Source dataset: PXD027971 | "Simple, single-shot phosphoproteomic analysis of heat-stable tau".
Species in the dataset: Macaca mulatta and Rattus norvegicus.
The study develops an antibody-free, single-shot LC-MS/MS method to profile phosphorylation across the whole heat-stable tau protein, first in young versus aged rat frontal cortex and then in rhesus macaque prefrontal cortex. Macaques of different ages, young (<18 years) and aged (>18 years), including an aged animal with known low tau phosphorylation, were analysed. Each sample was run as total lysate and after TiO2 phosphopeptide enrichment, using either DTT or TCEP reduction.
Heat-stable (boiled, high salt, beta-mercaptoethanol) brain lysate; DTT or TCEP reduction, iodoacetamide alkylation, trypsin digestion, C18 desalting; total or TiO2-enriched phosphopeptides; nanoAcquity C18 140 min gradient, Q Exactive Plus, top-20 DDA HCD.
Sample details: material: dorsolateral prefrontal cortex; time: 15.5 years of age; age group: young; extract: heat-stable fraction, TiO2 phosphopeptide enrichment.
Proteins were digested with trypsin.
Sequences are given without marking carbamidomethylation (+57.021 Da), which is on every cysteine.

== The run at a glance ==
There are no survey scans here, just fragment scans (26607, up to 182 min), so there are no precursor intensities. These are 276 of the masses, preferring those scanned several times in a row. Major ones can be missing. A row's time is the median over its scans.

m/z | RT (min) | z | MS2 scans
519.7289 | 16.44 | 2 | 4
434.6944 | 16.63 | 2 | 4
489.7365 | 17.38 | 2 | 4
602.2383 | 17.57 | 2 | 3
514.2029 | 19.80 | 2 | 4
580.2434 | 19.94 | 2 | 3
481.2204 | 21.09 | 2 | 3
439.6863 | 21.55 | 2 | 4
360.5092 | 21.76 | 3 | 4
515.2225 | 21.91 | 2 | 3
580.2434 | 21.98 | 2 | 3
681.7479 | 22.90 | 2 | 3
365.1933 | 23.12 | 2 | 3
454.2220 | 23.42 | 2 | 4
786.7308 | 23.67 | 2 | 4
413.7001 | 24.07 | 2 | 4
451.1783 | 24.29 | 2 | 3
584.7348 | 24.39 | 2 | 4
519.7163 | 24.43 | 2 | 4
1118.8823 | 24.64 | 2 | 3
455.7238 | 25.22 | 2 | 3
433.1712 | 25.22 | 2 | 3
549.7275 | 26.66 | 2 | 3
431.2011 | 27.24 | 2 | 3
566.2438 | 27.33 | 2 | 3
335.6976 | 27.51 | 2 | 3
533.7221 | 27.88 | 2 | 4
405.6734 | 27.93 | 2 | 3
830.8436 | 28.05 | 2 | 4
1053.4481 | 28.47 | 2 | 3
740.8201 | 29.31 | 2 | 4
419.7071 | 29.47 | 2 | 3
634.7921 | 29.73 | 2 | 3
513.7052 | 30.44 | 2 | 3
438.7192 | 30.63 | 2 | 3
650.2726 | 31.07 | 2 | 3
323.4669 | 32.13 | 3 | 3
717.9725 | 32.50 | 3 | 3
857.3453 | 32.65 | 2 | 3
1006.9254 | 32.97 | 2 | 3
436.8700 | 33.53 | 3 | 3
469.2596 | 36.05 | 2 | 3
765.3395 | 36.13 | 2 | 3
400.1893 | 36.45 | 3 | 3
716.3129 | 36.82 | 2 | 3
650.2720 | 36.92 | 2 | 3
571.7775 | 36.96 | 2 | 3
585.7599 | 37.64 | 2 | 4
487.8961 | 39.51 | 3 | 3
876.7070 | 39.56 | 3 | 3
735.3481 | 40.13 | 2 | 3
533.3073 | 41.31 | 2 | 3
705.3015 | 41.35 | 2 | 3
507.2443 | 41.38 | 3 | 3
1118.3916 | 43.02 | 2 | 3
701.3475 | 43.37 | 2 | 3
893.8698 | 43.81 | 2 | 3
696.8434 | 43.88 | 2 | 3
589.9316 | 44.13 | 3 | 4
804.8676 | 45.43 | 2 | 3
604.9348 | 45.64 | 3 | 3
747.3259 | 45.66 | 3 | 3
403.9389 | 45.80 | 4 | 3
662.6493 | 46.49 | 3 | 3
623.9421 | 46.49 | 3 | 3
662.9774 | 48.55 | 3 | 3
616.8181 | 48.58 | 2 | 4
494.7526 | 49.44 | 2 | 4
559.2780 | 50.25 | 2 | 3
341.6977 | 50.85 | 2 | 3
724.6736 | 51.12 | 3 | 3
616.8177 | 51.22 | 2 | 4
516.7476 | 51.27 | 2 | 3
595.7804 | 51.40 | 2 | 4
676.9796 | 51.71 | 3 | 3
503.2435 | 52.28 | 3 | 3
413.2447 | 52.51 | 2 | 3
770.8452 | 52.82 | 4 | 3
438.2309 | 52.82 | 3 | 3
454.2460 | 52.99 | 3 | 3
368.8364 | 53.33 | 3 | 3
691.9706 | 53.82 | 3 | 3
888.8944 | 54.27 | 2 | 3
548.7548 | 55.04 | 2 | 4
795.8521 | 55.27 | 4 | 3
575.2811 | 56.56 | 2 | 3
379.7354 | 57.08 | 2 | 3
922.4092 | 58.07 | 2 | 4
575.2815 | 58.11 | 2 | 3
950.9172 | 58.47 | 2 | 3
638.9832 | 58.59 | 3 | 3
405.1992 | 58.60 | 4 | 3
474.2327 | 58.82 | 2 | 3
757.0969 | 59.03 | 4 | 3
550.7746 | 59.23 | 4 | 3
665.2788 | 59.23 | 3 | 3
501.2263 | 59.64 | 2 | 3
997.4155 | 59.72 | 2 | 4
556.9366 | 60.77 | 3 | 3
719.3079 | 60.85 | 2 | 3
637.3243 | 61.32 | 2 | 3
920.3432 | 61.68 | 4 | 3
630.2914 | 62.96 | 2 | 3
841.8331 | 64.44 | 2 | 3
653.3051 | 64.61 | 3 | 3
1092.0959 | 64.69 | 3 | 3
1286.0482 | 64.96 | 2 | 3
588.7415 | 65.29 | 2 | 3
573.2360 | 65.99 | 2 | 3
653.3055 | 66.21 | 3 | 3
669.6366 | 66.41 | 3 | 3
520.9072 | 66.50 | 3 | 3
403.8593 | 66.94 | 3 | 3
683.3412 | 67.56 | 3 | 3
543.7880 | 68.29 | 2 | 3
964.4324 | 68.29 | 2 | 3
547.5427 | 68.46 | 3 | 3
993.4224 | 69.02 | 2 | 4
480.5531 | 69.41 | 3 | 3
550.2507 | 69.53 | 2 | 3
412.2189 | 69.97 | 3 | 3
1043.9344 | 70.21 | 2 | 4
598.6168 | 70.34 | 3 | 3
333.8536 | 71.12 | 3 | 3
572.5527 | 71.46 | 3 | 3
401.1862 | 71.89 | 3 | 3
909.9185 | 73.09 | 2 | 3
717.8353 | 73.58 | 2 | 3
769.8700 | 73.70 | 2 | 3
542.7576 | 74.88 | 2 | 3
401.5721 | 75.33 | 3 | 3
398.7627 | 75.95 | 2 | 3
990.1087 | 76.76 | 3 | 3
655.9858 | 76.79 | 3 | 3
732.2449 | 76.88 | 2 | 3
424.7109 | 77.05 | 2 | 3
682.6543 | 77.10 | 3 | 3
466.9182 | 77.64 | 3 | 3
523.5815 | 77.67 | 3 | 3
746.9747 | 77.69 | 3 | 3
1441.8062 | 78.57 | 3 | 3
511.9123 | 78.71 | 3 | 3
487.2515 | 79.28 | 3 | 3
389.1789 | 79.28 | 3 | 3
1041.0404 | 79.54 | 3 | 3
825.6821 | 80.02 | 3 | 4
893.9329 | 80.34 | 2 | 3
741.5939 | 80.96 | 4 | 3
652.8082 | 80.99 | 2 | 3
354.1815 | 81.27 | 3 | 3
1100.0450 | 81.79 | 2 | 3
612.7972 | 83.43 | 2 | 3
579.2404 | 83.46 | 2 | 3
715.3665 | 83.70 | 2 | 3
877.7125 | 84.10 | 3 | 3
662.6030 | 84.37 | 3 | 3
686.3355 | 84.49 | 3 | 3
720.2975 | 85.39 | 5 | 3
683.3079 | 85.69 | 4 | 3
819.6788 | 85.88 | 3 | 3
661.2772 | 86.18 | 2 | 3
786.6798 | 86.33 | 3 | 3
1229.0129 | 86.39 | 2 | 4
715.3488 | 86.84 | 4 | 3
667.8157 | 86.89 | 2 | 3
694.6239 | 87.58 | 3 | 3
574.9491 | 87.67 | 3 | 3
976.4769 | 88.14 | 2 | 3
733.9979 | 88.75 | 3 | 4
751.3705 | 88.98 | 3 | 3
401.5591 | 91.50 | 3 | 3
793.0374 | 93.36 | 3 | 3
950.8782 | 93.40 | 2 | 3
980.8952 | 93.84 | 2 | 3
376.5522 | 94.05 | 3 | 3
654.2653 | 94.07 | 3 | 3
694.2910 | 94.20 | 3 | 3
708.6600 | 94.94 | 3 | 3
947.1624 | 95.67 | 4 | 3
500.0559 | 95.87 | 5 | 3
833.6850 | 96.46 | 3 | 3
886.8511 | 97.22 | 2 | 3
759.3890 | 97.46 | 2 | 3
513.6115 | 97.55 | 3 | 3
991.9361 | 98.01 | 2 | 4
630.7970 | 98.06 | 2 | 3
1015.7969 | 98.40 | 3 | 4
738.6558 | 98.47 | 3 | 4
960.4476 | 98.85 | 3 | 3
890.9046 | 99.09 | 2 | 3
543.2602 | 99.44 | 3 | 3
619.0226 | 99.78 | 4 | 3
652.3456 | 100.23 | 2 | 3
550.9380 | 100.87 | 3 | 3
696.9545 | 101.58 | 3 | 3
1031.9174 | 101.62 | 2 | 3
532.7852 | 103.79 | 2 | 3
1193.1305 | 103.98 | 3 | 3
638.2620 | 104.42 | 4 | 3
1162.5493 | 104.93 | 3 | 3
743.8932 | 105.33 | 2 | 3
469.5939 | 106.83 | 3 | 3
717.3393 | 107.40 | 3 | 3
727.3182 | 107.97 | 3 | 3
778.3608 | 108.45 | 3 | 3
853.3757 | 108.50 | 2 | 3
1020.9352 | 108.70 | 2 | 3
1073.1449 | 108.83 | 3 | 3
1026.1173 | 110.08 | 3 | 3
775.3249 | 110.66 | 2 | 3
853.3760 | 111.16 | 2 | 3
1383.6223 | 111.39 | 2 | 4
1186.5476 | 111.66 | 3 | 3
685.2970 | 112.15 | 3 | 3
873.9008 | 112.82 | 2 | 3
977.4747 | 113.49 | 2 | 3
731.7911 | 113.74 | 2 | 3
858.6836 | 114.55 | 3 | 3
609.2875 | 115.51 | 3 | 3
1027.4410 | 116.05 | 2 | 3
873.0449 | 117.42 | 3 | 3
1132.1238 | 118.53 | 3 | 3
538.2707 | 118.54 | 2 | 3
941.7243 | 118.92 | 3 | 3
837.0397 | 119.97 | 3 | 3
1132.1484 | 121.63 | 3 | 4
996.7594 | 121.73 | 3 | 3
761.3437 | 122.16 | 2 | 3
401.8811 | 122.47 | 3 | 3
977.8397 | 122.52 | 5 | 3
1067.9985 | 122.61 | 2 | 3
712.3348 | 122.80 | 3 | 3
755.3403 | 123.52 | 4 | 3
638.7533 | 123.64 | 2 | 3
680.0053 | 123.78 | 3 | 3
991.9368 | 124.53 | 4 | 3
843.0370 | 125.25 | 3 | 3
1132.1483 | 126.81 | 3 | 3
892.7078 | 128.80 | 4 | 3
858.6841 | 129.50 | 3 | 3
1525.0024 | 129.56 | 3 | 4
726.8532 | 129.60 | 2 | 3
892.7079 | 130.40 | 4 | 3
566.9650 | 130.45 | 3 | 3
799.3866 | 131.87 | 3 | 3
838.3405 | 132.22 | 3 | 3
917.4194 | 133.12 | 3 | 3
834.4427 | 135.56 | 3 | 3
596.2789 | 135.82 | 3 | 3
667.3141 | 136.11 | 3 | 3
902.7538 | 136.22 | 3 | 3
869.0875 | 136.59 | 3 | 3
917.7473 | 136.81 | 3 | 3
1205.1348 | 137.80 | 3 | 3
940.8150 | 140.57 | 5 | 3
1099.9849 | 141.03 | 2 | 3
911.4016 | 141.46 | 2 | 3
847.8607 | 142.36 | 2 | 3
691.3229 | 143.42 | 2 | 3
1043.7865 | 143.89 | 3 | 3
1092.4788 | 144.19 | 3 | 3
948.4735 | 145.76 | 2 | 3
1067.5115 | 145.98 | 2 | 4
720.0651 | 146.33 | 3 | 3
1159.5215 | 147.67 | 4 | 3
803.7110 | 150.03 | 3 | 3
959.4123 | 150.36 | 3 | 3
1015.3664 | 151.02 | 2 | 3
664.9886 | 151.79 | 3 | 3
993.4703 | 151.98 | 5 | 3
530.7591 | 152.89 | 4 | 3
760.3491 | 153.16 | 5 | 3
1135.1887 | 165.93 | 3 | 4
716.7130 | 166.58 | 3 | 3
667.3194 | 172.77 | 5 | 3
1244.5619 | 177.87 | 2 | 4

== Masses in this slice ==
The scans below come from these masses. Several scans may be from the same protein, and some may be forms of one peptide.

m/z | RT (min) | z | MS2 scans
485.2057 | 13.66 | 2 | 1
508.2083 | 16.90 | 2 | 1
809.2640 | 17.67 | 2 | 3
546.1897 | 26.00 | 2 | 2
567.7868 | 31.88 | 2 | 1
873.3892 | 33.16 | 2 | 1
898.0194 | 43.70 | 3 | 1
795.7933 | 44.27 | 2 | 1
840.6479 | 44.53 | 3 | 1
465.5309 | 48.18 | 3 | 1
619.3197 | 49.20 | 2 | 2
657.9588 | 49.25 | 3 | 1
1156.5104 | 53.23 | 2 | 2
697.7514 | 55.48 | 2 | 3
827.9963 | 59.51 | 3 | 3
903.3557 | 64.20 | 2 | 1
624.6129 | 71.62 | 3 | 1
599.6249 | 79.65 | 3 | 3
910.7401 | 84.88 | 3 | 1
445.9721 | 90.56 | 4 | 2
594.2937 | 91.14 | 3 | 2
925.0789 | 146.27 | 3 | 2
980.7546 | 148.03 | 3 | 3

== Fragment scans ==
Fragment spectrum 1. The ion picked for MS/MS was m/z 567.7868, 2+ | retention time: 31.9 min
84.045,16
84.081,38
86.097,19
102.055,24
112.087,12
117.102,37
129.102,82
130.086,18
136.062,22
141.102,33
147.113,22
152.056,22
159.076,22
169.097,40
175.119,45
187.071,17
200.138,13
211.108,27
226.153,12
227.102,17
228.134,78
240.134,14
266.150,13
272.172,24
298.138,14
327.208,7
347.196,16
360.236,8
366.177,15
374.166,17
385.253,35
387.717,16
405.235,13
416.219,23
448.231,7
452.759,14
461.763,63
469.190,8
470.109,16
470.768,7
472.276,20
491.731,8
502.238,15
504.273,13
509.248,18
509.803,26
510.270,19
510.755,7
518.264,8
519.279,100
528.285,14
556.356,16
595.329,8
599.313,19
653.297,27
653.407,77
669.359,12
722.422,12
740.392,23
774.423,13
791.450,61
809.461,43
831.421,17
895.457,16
Peak annotations: 147.113 -> y1, 360.236 -> y3, 556.356 -> y5, 653.407 -> y6, 327.208 -> y6^2+, 228.134 -> b2, 129.102 -> y1-H2O, 130.086 -> y1-NH3, 809.461 -> y8-H3PO4, 405.235 -> y8-H3PO4^2+, 509.248 -> y9-H2O^2+, 211.108 -> b2-NH3, 298.138 -> b3-NH3, 200.138 -> a2, 84.045 -> imm(Q-NH3), 84.081 -> imm(K-NH3), 112.087 -> imm(R-NH3)
Rank 1: VQSS(ph)PPVGRK
ID confidence: 0.95
Protein: Transforming acidic coiled-coil containing protein 2 (TACC2, A0A5F7ZJ61)

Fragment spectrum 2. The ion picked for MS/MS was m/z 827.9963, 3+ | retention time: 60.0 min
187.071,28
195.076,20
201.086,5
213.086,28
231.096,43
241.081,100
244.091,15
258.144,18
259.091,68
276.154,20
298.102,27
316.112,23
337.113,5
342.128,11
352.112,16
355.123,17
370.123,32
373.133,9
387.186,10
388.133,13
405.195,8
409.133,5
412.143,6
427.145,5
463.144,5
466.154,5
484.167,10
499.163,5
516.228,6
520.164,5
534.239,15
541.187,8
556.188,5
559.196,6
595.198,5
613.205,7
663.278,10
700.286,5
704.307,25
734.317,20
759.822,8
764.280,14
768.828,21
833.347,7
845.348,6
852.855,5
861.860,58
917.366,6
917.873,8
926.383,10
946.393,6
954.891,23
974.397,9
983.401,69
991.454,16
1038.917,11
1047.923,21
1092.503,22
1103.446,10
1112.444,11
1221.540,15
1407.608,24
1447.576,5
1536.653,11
Peak annotations: 276.154 -> y2, 405.195 -> y3, 534.239 -> y4, 663.278 -> y5, 734.317 -> y6, 991.454 -> y8, 1092.503 -> y9, 1221.540 -> y10, 1407.608 -> y12, 704.307 -> y12^2+, 1536.653 -> y13, 768.828 -> y13^2+, 833.347 -> y14^2+, 861.860 -> y15^2+, 926.383 -> y16^2+, 954.891 -> y17^2+, 983.401 -> y18^2+, 1047.923 -> y19^2+, 1112.444 -> y20^2+, 259.091 -> b2, 388.133 -> b3, 258.144 -> y2-H2O, 387.186 -> y3-H2O, 516.228 -> y4-H2O, 845.348 -> y7-H2O, 759.822 -> y13-H2O^2+, 852.855 -> y15-H2O^2+, 917.873 -> y16-NH3^2+, 974.397 -> y18-H2O^2+, 1038.917 -> y19-H2O^2+, 1103.446 -> y20-H2O^2+, 241.081 -> b2-H2O, 370.123 -> b3-H2O, 499.163 -> b4-H2O, 556.188 -> b5-H2O, 613.205 -> b6-H2O, 231.096 -> a2, 187.071 -> internal EG, 201.086 -> internal EA, 244.091 -> internal EGG, 298.102 -> internal EEG-H2O, 316.112 -> internal EEG, 373.133 -> internal EEGG
Rank 1: EEEEGGEGEEGEETKEAEEEEK
ID confidence: 0.99
Protein: Neurofilament light polypeptide (NEFL, F7ED68)

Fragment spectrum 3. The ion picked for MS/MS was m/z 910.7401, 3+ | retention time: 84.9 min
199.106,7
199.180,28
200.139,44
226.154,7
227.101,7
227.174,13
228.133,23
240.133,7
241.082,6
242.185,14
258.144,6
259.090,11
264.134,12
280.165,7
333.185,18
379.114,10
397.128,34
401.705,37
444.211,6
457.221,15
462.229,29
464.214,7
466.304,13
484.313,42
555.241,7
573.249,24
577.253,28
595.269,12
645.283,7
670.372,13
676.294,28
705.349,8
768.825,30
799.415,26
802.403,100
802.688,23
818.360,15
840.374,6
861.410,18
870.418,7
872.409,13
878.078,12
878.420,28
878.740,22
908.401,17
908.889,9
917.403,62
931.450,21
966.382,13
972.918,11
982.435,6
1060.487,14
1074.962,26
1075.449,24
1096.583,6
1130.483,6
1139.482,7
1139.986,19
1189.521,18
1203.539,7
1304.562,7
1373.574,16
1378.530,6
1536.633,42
Peak annotations: 333.185 -> y3, 462.229 -> y4, 577.253 -> y5, 705.349 -> y6, 802.403 -> y7, 401.705 -> y7^2+, 931.450 -> y8, 1060.487 -> y9, 1189.521 -> y10, 595.269 -> y10^2+, 1304.562 -> y11, 966.382 -> y16^2+, 227.174 -> b2, 484.313 -> b4, 670.372 -> b6, 799.415 -> b7, 1096.583 -> b10, 457.221 -> y8-H2O^2+, 1373.574 -> y12-H3PO4, 1536.633 -> y13-H3PO4, 768.825 -> y13-H3PO4^2+, 818.360 -> y14-H3PO4^2+, 917.403 -> y16-H3PO4^2+, 1074.962 -> y19-H3PO4^2+, 1139.482 -> y20-H3PO4^2+, 1203.539 -> y21-H3PO4^2+, 466.304 -> b4-H2O, 199.180 -> a2, 878.078 -> precursor-H3PO4^3+, 199.106 -> internal PT, 226.154 -> internal PK, 227.101 -> internal EP, 240.133 -> internal KE-H2O, 241.082 -> internal EE-H2O, 242.185 -> internal LK, 258.144 -> internal KE, 259.090 -> internal EE, 878.420 -> precursor-H3PO4^3+ 13C, 1139.986 -> y20-H3PO4^2+ 13C
Rank 1: LLKEGEEPTVYS(ph)DEEEPKDESAR
ID confidence: 0.99
Protein: Membrane-associated progesterone receptor component 1 (PGRMC1, H9ESH1)

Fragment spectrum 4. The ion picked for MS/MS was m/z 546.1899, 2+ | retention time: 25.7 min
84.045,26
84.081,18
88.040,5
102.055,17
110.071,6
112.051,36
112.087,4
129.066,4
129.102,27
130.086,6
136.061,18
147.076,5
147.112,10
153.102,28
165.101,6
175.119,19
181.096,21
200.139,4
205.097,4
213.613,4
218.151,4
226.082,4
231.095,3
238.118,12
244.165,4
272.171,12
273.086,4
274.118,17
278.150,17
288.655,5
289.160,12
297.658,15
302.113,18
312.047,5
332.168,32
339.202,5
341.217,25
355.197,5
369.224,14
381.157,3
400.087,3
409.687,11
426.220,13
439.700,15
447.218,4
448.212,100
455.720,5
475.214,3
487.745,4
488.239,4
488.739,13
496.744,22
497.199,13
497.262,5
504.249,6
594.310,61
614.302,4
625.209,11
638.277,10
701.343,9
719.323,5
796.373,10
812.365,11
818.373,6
Peak annotations: 175.119 -> y1, 289.160 -> y2, 426.220 -> y3, 497.262 -> y4, 594.310 -> y5, 297.658 -> y5^2+, 381.157 -> y6^2+, 332.168 -> y6-H3PO4^2+, 400.087 -> b3-H3PO4, 497.199 -> precursor-H3PO4^2+, 110.071 -> imm(H), 112.087 -> imm(R-NH3)
Rank 1: S(ph)YS(ph)PAHNR
ID confidence: 0.90
Alternatives: SY(ph)S(ph)PAHNR - 0.10
Positional isomers that this scan does not fully resolve.
Protein: Thyroid hormone receptor-associated protein 3 (THRAP3, A0A5F8ADF5)

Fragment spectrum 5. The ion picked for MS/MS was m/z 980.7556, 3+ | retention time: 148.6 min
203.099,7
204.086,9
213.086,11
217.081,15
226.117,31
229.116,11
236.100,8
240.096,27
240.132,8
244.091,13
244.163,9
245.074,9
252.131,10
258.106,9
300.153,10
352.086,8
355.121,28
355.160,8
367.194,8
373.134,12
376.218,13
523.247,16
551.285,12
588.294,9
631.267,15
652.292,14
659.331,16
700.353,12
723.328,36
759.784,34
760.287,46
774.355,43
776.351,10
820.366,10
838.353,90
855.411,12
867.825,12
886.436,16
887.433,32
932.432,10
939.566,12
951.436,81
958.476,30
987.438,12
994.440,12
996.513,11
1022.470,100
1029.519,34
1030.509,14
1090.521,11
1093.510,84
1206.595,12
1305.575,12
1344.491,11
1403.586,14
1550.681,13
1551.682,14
Peak annotations: 376.218 -> y3, 523.247 -> y4, 652.292 -> y5, 723.328 -> y6, 838.353 -> y7, 951.436 -> y8, 1022.470 -> y9, 1093.510 -> y10, 1206.595 -> y11, 217.081 -> b2, 867.825 -> b16^2+, 588.294 -> y5-CH4SO, 659.331 -> y6-CH4SO, 774.355 -> y7-CH4SO, 887.433 -> y8-CH4SO, 958.476 -> y9-CH4SO, 1029.519 -> y10-CH4SO, 1344.491 -> b13-H2O, 213.086 -> internal PD, 229.116 -> internal DL, 240.096 -> internal EQ-H2O, 244.091 -> internal QD, 258.106 -> internal EQ, 300.153 -> internal DLA, 352.086 -> internal PSS(ph), 355.121 -> internal EQD-H2O, 373.134 -> internal EQD
Rank 1: SEPSS(ph)PDHGSSTIEQDLAALDAEM(ox)TQK
ID confidence: 0.50
Alternatives: SEPS(ph)SPDHGSSTIEQDLAALDAEM(ox)TQK - 0.15; SEPSSPDHGS(ph)STIEQDLAALDAEM(ox)TQK - 0.10; SEPSSPDHGSS(ph)TIEQDLAALDAEM(ox)TQK - 0.10
Positional isomers that this scan does not fully resolve.
Protein: 1-phosphatidylinositol 4,5-bisphosphate phosphodiesterase (PLCB1, F6ZKL2)

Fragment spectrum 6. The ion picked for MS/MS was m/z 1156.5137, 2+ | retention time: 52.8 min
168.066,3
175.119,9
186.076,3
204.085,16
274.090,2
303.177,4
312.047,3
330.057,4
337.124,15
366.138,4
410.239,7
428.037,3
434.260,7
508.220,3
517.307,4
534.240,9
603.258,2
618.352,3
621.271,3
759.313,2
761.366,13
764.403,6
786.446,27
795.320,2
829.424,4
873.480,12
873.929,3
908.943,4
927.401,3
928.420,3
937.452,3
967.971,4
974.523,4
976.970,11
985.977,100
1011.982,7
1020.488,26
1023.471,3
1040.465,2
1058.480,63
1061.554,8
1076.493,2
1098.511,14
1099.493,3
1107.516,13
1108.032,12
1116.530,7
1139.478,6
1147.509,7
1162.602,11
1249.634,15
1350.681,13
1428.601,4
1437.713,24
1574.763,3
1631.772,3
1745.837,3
Peak annotations: 175.119 -> y1, 303.177 -> y2, 517.307 -> y4, 618.352 -> y5, 786.446 -> y7, 873.480 -> y8, 974.523 -> y9, 1061.554 -> y10, 1162.602 -> y11, 1249.634 -> y12, 1350.681 -> y13, 1437.713 -> y14, 1574.763 -> y15, 1745.837 -> y18, 908.943 -> y19^2+, 937.452 -> y20^2+, 985.977 -> y21^2+, 976.970 -> y21-H2O^2+, 1020.488 -> y22-H3PO4^2+, 1428.601 -> b17-H3PO4, 1107.516 -> precursor-H3PO4^2+, 1147.509 -> precursor-H2O^2+
Rank 1: SSS(ph)PGAGGGHSTSTSTSPATTLQR
ID confidence: 0.90
Alternatives: S(ph)SSPGAGGGHSTSTSTSPATTLQR - 0.05
Positional isomers that this scan does not fully resolve.
Protein: IQ motif and Sec7 domain ArfGEF 2 (IQSEC2, A0A1D5QE91)

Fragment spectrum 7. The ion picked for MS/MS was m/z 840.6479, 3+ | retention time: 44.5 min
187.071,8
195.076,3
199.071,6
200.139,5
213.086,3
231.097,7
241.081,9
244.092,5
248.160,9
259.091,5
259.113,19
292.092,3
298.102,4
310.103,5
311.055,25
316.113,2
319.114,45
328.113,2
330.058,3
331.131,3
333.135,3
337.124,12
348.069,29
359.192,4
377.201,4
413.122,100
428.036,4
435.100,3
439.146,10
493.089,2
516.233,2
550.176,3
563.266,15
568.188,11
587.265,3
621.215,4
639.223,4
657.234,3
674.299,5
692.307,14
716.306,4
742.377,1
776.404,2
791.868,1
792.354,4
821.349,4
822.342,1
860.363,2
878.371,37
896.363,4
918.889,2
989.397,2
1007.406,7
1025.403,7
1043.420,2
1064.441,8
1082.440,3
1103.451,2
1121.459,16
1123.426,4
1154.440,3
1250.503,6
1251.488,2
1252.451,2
Peak annotations: 248.160 -> y2, 377.201 -> y3, 563.266 -> y5, 692.307 -> y6, 821.349 -> y7, 878.371 -> y8, 1007.406 -> y9, 1064.441 -> y10, 1121.459 -> y11, 1250.503 -> y12, 918.889 -> y17^2+, 259.091 -> b2, 359.192 -> y3-H2O, 674.299 -> y6-H2O, 860.363 -> y8-H2O, 989.397 -> y9-H2O, 1103.451 -> y11-H2O, 1082.440 -> y20-H3PO4^2+, 241.081 -> b2-H2O, 328.113 -> b3-H3PO4, 657.234 -> b6-H3PO4, 1043.420 -> b9-H3PO4, 231.097 -> a2, 244.092 -> internal EGG, 298.102 -> internal EEG-H2O, 316.113 -> internal EEG, 516.233 -> internal KEEE
Rank 1: EES(ph)EEAKEEEEGGEGEEGEETK
ID confidence: 0.99
Protein: Neurofilament light polypeptide (NEFL, F7ED68)

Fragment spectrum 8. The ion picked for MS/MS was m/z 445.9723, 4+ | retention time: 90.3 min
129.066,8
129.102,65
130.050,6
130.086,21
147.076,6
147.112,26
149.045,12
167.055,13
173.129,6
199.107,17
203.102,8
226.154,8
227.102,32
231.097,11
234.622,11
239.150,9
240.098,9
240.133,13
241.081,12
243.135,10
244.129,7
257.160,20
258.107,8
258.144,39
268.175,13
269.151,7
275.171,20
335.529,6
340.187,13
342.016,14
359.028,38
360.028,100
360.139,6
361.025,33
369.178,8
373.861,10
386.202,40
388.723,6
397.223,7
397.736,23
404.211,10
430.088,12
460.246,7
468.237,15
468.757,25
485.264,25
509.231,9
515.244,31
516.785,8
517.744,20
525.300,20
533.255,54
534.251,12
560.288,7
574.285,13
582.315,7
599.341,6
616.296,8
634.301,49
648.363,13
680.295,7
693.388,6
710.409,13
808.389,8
Peak annotations: 147.112 -> y1, 275.171 -> y2, 404.211 -> y3, 533.255 -> y4, 634.301 -> y5, 680.295 -> b5, 808.389 -> b6, 517.744 -> b8^2+, 574.285 -> b9^2+, 129.102 -> y1-H2O, 130.086 -> y1-NH3, 257.160 -> y2-H2O, 258.144 -> y2-NH3, 386.202 -> y3-H2O, 515.244 -> y4-H2O, 616.296 -> y5-H2O, 268.175 -> b2-NH3, 485.264 -> b4-H3PO4, 243.135 -> b4-H3PO4^2+, 582.315 -> b5-H3PO4, 710.409 -> b6-H3PO4, 468.757 -> b8-H3PO4^2+, 509.231 -> b8-NH3^2+, 525.300 -> b9-H3PO4^2+, 199.107 -> internal PE-CO, 203.102 -> internal TE-CO, 226.154 -> internal PK, 227.102 -> internal PE, 231.097 -> internal TE, 240.098 -> internal EQ-H2O, 258.107 -> internal EQ, 340.187 -> internal PEL, 360.139 -> internal TEE
Rank 1: KRMS(ph)PKPELTEEQK
ID confidence: 0.99
Protein: Centrin-2 (CETN2, F7HT47)

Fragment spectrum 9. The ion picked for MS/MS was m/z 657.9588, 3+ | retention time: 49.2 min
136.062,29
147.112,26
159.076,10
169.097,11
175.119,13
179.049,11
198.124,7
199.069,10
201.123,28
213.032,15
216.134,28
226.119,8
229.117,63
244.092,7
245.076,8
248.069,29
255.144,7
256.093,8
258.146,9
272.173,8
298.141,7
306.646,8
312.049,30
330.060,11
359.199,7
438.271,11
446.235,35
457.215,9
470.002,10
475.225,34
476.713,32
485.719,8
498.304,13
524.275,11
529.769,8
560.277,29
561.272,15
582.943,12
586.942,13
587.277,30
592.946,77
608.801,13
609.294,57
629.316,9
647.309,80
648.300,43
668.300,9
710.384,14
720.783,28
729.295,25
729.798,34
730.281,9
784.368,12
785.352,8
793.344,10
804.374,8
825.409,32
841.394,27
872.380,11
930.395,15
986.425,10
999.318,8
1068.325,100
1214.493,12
Peak annotations: 175.119 -> y1, 272.173 -> y2, 359.199 -> y3, 446.235 -> y4, 560.277 -> y5, 647.309 -> y6, 784.368 -> y7, 841.394 -> y8, 485.719 -> y9^2+, 1214.493 -> y11, 729.295 -> y13^2+, 793.344 -> y14^2+, 872.380 -> y16^2+, 229.117 -> b2, 258.146 -> b5^2+, 629.316 -> b6, 255.144 -> y2-NH3, 476.713 -> y9-H2O^2+, 720.783 -> y13-NH3^2+, 201.123 -> a2, 729.798 -> y13^2+ 13C
Rank 1: IDASKNEEDEGHSNSSPR
ID confidence: 0.99
Protein: Heterogeneous nuclear ribonucleoprotein D0 (HNRNPD, F7AVH8)

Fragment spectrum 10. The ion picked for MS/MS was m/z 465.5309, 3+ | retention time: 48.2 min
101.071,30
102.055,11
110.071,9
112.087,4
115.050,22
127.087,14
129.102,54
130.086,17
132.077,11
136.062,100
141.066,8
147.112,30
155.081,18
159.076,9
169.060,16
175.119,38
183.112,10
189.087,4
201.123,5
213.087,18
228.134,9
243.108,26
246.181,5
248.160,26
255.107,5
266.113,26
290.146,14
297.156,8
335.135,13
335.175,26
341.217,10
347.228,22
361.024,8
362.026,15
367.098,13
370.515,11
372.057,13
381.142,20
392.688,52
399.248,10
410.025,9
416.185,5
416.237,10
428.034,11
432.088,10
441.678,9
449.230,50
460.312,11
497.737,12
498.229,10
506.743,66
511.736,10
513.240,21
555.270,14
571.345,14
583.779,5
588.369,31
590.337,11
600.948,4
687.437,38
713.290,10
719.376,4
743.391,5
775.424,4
Peak annotations: nothing assigned
Rank 1: unknown

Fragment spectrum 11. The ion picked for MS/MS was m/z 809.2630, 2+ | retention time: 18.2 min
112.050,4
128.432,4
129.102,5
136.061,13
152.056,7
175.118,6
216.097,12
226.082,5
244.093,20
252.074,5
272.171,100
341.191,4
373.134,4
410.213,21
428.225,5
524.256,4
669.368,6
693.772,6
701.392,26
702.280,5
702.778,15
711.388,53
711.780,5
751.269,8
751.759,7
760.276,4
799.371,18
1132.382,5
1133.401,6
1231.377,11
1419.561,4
Peak annotations: 175.118 -> y1, 272.171 -> y2, 244.093 -> b2, 373.134 -> b3, 341.191 -> y3-H3PO4, 428.225 -> y4-H3PO4, 226.082 -> b2-H2O, 216.097 -> a2, 760.276 -> precursor-H3PO4^2+
Rank 1: NEEDEGHS(ph)NSS(ph)PR
ID confidence: 0.85
Alternatives: NEEDEGHSNS(ph)S(ph)PR - 0.10
Positional isomers that this scan does not fully resolve.
Protein: Heterogeneous nuclear ribonucleoprotein D0 (HNRNPD, F7AVH8)

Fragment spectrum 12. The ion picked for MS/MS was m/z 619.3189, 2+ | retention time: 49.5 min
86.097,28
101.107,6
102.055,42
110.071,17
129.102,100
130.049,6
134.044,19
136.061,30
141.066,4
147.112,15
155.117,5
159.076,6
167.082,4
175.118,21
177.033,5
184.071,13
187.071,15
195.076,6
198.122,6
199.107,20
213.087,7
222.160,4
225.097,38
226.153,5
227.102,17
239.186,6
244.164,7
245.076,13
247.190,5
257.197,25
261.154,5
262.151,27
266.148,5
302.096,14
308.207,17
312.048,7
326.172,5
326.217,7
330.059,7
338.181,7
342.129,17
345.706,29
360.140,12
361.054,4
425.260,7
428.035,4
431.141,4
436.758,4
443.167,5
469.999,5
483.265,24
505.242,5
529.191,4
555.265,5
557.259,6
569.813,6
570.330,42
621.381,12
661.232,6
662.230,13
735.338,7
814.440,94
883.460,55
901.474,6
Peak annotations: 175.118 -> y1, 262.151 -> y2, 505.242 -> y4, 814.440 -> y7, 555.265 -> y9^2+, 257.197 -> b2, 883.460 -> y8-H3PO4, 239.186 -> b2-H2O, 326.217 -> b3-H3PO4, 101.107 -> a1, 570.330 -> precursor-H3PO4^2+, 86.097 -> imm(L/I), 102.055 -> imm(E)
Rank 1: KKS(ph)PIVNESR
ID confidence: 0.99
Protein: Serine/threonine-protein kinase PRP4 homolog (PRP4K, H9G1E3)

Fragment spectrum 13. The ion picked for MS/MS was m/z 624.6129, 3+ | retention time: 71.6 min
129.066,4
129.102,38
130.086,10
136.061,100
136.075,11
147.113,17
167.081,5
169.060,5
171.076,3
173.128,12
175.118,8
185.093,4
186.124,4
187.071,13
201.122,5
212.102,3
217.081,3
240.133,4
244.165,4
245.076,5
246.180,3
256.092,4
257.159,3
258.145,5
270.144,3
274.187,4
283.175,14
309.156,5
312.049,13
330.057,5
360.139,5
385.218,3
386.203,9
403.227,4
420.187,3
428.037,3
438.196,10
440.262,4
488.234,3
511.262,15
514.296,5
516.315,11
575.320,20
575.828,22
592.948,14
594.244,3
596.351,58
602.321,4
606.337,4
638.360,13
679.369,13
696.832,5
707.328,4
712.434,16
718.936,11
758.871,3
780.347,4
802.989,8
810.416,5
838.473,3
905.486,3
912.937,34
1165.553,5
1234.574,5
Peak annotations: 147.113 -> y1, 403.227 -> y3, 516.315 -> y4, 679.369 -> y5, 810.416 -> y6, 1165.553 -> y9, 187.071 -> b2, 129.102 -> y1-H2O, 130.086 -> y1-NH3, 257.159 -> y2-H2O, 258.145 -> y2-NH3, 385.218 -> y3-H2O, 386.203 -> y3-NH3, 1234.574 -> y10-H3PO4, 758.871 -> y13-H3PO4^2+, 169.060 -> b2-H2O, 136.075 -> imm(Y)
Rank 1: EGAPGKS(ph)PEEMYIQQK
ID confidence: 0.99
Protein: Beta-catenin-interacting protein 1 (CLSTN1, F7HLC1)

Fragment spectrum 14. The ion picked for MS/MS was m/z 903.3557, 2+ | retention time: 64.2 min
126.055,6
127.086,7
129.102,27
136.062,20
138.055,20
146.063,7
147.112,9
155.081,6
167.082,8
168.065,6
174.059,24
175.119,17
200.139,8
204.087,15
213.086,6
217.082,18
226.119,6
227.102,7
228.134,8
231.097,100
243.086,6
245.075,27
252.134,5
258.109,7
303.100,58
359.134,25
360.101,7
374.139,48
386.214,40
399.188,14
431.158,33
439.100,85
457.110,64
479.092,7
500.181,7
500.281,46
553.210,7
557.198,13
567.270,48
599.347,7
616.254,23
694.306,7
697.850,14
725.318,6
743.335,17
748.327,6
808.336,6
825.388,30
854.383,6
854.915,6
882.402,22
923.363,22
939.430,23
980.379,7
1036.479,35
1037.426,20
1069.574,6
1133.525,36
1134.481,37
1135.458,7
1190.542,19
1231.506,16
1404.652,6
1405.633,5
Peak annotations: 175.119 -> y1, 386.214 -> y3, 553.210 -> y4, 923.363 -> y8, 980.379 -> y9, 1231.506 -> y12, 616.254 -> y12^2+, 174.059 -> b1, 303.100 -> b2, 374.139 -> b3, 431.158 -> b4, 1037.426 -> b12, 825.388 -> y8-H3PO4, 882.402 -> y9-H3PO4, 939.430 -> y10-H3PO4, 1036.479 -> y11-H3PO4, 1133.525 -> y12-H3PO4, 567.270 -> y12-H3PO4^2+, 1190.542 -> y13-H3PO4, 1405.633 -> y16-H3PO4, 500.181 -> b5-H2O, 557.198 -> b6-H2O, 808.336 -> b9-H2O, 146.063 -> a1, 127.086 -> internal GP-CO, 155.081 -> internal GP, 217.082 -> internal SE, 252.134 -> internal GPP, 258.109 -> internal EAG
Rank 1: (ac)-MEAGSGPPGGPGSES(ph)PNR
ID confidence: 0.90
Protein: IQ motif and Sec7 domain ArfGEF 2 (IQSEC2, A0A1D5QE91)

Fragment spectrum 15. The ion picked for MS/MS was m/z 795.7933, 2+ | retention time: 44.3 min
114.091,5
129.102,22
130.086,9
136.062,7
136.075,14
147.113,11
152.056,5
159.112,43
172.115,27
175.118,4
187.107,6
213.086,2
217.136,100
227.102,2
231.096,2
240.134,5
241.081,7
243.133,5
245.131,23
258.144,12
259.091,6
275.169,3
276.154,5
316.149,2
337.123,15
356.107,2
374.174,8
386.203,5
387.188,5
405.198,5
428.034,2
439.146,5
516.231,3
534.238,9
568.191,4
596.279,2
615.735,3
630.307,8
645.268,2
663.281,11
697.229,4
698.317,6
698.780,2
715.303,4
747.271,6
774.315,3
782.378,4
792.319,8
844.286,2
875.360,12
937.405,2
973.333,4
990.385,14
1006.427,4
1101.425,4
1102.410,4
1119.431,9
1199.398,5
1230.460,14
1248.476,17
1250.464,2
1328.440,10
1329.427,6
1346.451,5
Peak annotations: 147.113 -> y1, 276.154 -> y2, 405.198 -> y3, 534.238 -> y4, 663.281 -> y5, 792.319 -> y6, 973.333 -> y7, 1346.451 -> y10, 245.131 -> b2, 374.174 -> b3, 129.102 -> y1-H2O, 130.086 -> y1-NH3, 258.144 -> y2-H2O, 387.188 -> y3-H2O, 516.231 -> y4-H2O, 645.268 -> y5-H2O, 774.315 -> y6-H2O, 875.360 -> y7-H3PO4, 990.385 -> y8-H3PO4, 1119.431 -> y9-H3PO4, 1199.398 -> y9-H2O, 1248.476 -> y10-H3PO4, 1328.440 -> y10-H2O, 1329.427 -> y10-NH3, 217.136 -> a2, 231.096 -> internal EE-CO, 241.081 -> internal EE-H2O, 243.133 -> internal IE, 259.091 -> internal EE
Rank 1: MIEEDT(ph)EEEEEK
ID confidence: 0.99
Protein: Complexin-3 (CPLX3, G7MY72)

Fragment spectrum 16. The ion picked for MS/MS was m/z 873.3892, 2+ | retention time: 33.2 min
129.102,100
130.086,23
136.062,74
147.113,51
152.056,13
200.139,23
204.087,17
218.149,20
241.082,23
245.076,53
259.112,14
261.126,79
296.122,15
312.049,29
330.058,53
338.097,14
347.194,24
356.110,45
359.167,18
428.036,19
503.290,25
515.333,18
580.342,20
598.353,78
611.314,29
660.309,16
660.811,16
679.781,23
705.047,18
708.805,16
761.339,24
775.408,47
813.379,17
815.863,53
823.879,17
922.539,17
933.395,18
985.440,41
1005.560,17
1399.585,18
Peak annotations: 147.113 -> y1, 218.149 -> y2, 347.194 -> y3, 761.339 -> y7, 933.395 -> y9, 815.863 -> y16^2+, 359.167 -> b3, 813.379 -> b8, 985.440 -> b10, 1399.585 -> b14, 129.102 -> y1-H2O, 130.086 -> y1-NH3, 200.139 -> y2-H2O
Rank 1: DSRPSQAAGDNQGDEAK
ID confidence: 0.90
Protein: Thyroid hormone receptor-associated protein 3 (THRAP3, A0A5F8ADF5)

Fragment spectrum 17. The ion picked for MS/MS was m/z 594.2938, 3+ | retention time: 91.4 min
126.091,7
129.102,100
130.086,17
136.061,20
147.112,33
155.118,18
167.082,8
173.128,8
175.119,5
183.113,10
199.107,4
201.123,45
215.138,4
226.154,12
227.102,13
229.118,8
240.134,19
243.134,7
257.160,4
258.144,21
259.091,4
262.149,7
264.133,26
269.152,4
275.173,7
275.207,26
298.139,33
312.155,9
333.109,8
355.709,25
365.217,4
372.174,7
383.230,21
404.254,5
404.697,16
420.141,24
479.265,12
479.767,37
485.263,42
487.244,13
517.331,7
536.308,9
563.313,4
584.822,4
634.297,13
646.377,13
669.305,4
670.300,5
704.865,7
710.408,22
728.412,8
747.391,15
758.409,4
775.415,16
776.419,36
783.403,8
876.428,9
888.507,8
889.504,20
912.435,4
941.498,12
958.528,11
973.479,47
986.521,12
The same neutral mass as scan 8, at another charge. Shared peaks include that scan's y1, y2 and y5.
Peak annotations: 147.112 -> y1, 275.173 -> y2, 634.297 -> y5, 747.391 -> y6, 876.428 -> y7, 973.479 -> y8, 487.244 -> y8^2+, 404.697 -> b6^2+, 129.102 -> y1-H2O, 130.086 -> y1-NH3, 257.160 -> y2-H2O, 258.144 -> y2-NH3, 485.263 -> b4-H3PO4, 243.134 -> b4-H3PO4^2+, 710.408 -> b6-H3PO4, 355.709 -> b6-H3PO4^2+, 704.865 -> b12-H3PO4^2+
Rank 1: KRMS(ph)PKPELTEEQK
ID confidence: 0.99
Protein: Centrin-2 (CETN2, F7HT47)

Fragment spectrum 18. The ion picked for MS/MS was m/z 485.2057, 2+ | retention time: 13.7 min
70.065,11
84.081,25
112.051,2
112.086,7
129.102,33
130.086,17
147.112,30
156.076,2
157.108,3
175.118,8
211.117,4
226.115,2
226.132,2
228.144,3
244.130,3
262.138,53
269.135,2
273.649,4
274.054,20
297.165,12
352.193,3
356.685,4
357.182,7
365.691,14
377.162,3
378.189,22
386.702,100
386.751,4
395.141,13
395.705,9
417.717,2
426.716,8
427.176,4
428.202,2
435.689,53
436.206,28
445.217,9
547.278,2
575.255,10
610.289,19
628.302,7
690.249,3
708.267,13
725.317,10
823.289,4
Peak annotations: 147.112 -> y1, 262.138 -> y2, 377.162 -> y3, 228.144 -> b2, 395.141 -> b3, 708.267 -> b6, 823.289 -> b7, 129.102 -> y1-H2O, 130.086 -> y1-NH3, 244.130 -> y2-H2O, 211.117 -> b2-NH3, 297.165 -> b3-H3PO4, 610.289 -> b6-H3PO4, 725.317 -> b7-H3PO4, 70.065 -> imm(P), 84.081 -> imm(K-NH3), 112.086 -> imm(R-NH3)
Rank 1: ARS(ph)PTDDK
ID confidence: 0.99
Protein: Serine/threonine-protein kinase PRP4 homolog (PRP4K, H9G1E3)

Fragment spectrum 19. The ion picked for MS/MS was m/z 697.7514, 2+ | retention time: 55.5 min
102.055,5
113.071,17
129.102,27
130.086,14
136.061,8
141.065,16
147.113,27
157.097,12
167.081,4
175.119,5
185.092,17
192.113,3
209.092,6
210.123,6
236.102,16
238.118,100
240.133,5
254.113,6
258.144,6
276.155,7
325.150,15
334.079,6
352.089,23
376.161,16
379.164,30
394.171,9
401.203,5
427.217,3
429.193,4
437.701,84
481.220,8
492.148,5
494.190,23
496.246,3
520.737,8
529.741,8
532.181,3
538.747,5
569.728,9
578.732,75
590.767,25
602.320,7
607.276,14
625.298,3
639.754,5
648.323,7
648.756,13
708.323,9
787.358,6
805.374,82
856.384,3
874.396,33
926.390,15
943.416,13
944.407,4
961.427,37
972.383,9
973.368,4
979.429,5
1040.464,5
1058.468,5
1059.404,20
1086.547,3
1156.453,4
Peak annotations: nothing assigned
Rank 1: no reliable match

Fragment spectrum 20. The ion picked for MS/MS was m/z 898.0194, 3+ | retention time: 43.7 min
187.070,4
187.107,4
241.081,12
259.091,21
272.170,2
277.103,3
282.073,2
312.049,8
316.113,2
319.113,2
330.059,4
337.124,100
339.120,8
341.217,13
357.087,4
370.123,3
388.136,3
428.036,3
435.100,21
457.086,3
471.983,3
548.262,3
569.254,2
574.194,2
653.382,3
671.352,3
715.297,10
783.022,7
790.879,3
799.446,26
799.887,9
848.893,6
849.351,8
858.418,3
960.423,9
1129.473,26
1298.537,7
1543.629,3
Peak annotations: 715.297 -> y11^2+, 259.091 -> b2, 388.136 -> b3, 574.194 -> b5, 241.081 -> b2-H2O, 370.123 -> b3-H2O
Rank 1: EEEEGGEGEEGEET(ph)KEAEEEEKK as its M+2 isotope
ID confidence: 0.60
Protein: Neurofilament light polypeptide (NEFL, F7ED68), if the peptide is right

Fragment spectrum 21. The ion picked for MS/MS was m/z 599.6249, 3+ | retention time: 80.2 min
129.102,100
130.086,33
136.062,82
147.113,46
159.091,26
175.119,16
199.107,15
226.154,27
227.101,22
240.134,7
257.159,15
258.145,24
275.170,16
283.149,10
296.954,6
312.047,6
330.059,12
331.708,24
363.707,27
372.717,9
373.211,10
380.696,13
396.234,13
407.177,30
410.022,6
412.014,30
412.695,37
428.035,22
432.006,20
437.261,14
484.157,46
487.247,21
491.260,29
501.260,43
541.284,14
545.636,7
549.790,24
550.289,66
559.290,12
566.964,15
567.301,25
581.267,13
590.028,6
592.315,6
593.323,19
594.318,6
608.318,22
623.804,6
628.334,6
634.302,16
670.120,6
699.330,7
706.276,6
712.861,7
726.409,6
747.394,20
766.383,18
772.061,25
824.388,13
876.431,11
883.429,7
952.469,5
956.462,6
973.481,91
Compared with scan 8, the neutral mass is about 15.99 Da heavier. Shared peaks include scan 8's y1, y2 and y5. Moved by the same mass: scan 8's b6 to 824.388.
Peak annotations: 147.113 -> y1, 275.170 -> y2, 634.302 -> y5, 747.394 -> y6, 876.431 -> y7, 973.481 -> y8, 487.247 -> y8^2+, 824.388 -> b6, 412.695 -> b6^2+, 129.102 -> y1-H2O, 130.086 -> y1-NH3, 257.159 -> y2-H2O, 258.145 -> y2-NH3, 956.462 -> y8-NH3, 501.260 -> b4-H3PO4, 726.409 -> b6-H3PO4, 363.707 -> b6-H3PO4^2+, 623.804 -> b10-H2O^2+, 712.861 -> b12-H3PO4^2+, 566.964 -> precursor-H3PO4^3+, 567.301 -> precursor-H3PO4^3+ 13C
Rank 1: KRM(ox)S(ph)PKPELTEEQK
ID confidence: 0.99
Protein: Centrin-2 (CETN2, F7HT47)

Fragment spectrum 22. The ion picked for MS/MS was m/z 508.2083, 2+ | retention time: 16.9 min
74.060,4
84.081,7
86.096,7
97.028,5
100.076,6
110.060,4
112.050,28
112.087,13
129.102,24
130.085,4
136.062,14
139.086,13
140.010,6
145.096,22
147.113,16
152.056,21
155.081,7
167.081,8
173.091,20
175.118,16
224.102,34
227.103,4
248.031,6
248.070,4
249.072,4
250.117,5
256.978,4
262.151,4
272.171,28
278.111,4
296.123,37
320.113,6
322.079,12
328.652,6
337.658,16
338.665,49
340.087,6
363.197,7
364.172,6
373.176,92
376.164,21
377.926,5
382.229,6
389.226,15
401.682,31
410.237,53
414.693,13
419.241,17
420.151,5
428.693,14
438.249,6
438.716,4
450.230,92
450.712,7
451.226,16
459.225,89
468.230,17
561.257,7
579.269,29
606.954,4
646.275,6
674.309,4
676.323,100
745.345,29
Peak annotations: 175.118 -> y1, 262.151 -> y2, 363.197 -> y3, 450.230 -> y4, 579.269 -> y5, 676.323 -> y6, 338.665 -> y6^2+, 173.091 -> b2, 340.087 -> b3, 561.257 -> y5-H2O, 745.345 -> y7-H3PO4, 373.176 -> y7-H3PO4^2+, 155.081 -> b2-H2O, 322.079 -> b3-H2O, 145.096 -> a2, 227.103 -> internal PE, 74.060 -> imm(T), 112.087 -> imm(R-NH3)
Rank 1: ATS(ph)PESTSR
ID confidence: 0.99
Protein: Formin-binding protein 4 (Fnbp4, A6HN70, Rattus norvegicus)

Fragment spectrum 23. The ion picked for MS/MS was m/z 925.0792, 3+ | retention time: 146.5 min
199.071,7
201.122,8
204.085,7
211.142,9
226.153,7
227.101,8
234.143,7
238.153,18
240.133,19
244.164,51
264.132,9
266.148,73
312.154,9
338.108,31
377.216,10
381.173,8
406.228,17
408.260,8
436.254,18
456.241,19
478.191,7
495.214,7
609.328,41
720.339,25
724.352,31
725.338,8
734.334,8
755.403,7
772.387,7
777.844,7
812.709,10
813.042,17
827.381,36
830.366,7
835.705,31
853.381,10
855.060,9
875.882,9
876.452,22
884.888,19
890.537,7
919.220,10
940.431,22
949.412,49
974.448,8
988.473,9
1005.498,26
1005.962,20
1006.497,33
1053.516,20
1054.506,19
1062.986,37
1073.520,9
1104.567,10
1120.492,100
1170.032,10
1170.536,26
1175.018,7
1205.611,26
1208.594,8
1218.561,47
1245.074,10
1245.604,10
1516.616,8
Peak annotations: 609.328 -> y5, 724.352 -> y6, 940.431 -> y8, 1053.516 -> y9, 720.339 -> y12^2+, 777.844 -> y13^2+, 827.381 -> y14^2+, 884.888 -> y15^2+, 949.412 -> y16^2+, 1005.962 -> y17^2+, 1062.986 -> y18^2+, 1120.492 -> y19^2+, 1170.032 -> y20^2+, 1218.561 -> y21^2+, 812.709 -> y21^3+, 338.108 -> b3, 875.882 -> y15-H2O^2+, 240.133 -> b3-H3PO4, 436.254 -> b5-H3PO4, 312.154 -> internal PVD, 813.042 -> y21^3+ 13C, 1170.536 -> y20^2+ 13C
Rank 1: LGS(ph)PVDNLEDVDRDDLTDDSVFTR
ID confidence: 0.99
Protein: Zinc finger protein 318 (ZNF318, F7BLI4)

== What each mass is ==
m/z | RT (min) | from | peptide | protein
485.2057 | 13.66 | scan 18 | ARS(ph)PTDDK | PRP4K
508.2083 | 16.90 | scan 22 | ATS(ph)PESTSR | Fnbp4
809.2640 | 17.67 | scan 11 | NEEDEGHS(ph)NSS(ph)PR (site uncertain) | HNRNPD
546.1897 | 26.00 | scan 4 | S(ph)YS(ph)PAHNR (site uncertain) | THRAP3
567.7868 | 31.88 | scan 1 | VQSS(ph)PPVGRK | TACC2
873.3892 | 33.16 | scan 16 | DSRPSQAAGDNQGDEAK | THRAP3
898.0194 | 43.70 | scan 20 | EEEEGGEGEEGEET(ph)KEAEEEEKK as its M+2 isotope (uncertain) | NEFL, if the peptide is right
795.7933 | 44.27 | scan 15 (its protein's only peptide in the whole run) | MIEEDT(ph)EEEEEK | CPLX3 (rests on one peptide)
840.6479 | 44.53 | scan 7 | EES(ph)EEAKEEEEGGEGEEGEETK | NEFL
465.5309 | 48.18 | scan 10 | no label | -
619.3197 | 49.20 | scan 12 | KKS(ph)PIVNESR | PRP4K
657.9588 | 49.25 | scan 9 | IDASKNEEDEGHSNSSPR | HNRNPD
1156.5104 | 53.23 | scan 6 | SSS(ph)PGAGGGHSTSTSTSPATTLQR (site uncertain) | IQSEC2
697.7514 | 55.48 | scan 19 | no label | -
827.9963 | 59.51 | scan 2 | EEEEGGEGEEGEETKEAEEEEK | NEFL
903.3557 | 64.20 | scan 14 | (ac)-MEAGSGPPGGPGSES(ph)PNR | IQSEC2
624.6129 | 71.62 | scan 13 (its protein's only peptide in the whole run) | EGAPGKS(ph)PEEMYIQQK | CLSTN1 (rests on one peptide)
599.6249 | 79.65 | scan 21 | KRM(ox)S(ph)PKPELTEEQK | CETN2
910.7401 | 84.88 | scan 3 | LLKEGEEPTVYS(ph)DEEEPKDESAR | PGRMC1
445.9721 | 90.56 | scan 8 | KRMS(ph)PKPELTEEQK | CETN2
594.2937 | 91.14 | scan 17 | KRMS(ph)PKPELTEEQK | CETN2
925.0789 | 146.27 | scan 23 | LGS(ph)PVDNLEDVDRDDLTDDSVFTR | ZNF318
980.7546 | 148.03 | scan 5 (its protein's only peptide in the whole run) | SEPSS(ph)PDHGSSTIEQDLAALDAEM(ox)TQK (site uncertain) | PLCB1 (rests on one peptide)

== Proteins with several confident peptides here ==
- Scans 2 and 7: 2 peptides of Neurofilament light polypeptide (NEFL, F7ED68). These scans cover residues 500-528 of its 543 residues. Scan 20 may belong here too.
- Scans 4 and 16: 2 peptides of Thyroid hormone receptor-associated protein 3 (THRAP3, A0A5F8ADF5). These scans cover residues 53-60 and 186-202 of its 955 residues.
- Scans 6 and 14: 2 peptides of IQ motif and Sec7 domain ArfGEF 2 (IQSEC2, A0A1D5QE91). These scans cover residues 1-18 and 212-235 of its 1488 residues.
- Scans 9 and 11: 2 peptides of Heterogeneous nuclear ribonucleoprotein D0 (HNRNPD, F7AVH8). These scans cover residues 68-85 of its 355 residues.
- Scans 12 and 18: 2 peptides of Serine/threonine-protein kinase PRP4 homolog (PRP4K, H9G1E3). These scans cover residues 255-262 and 275-284 of its 1007 residues.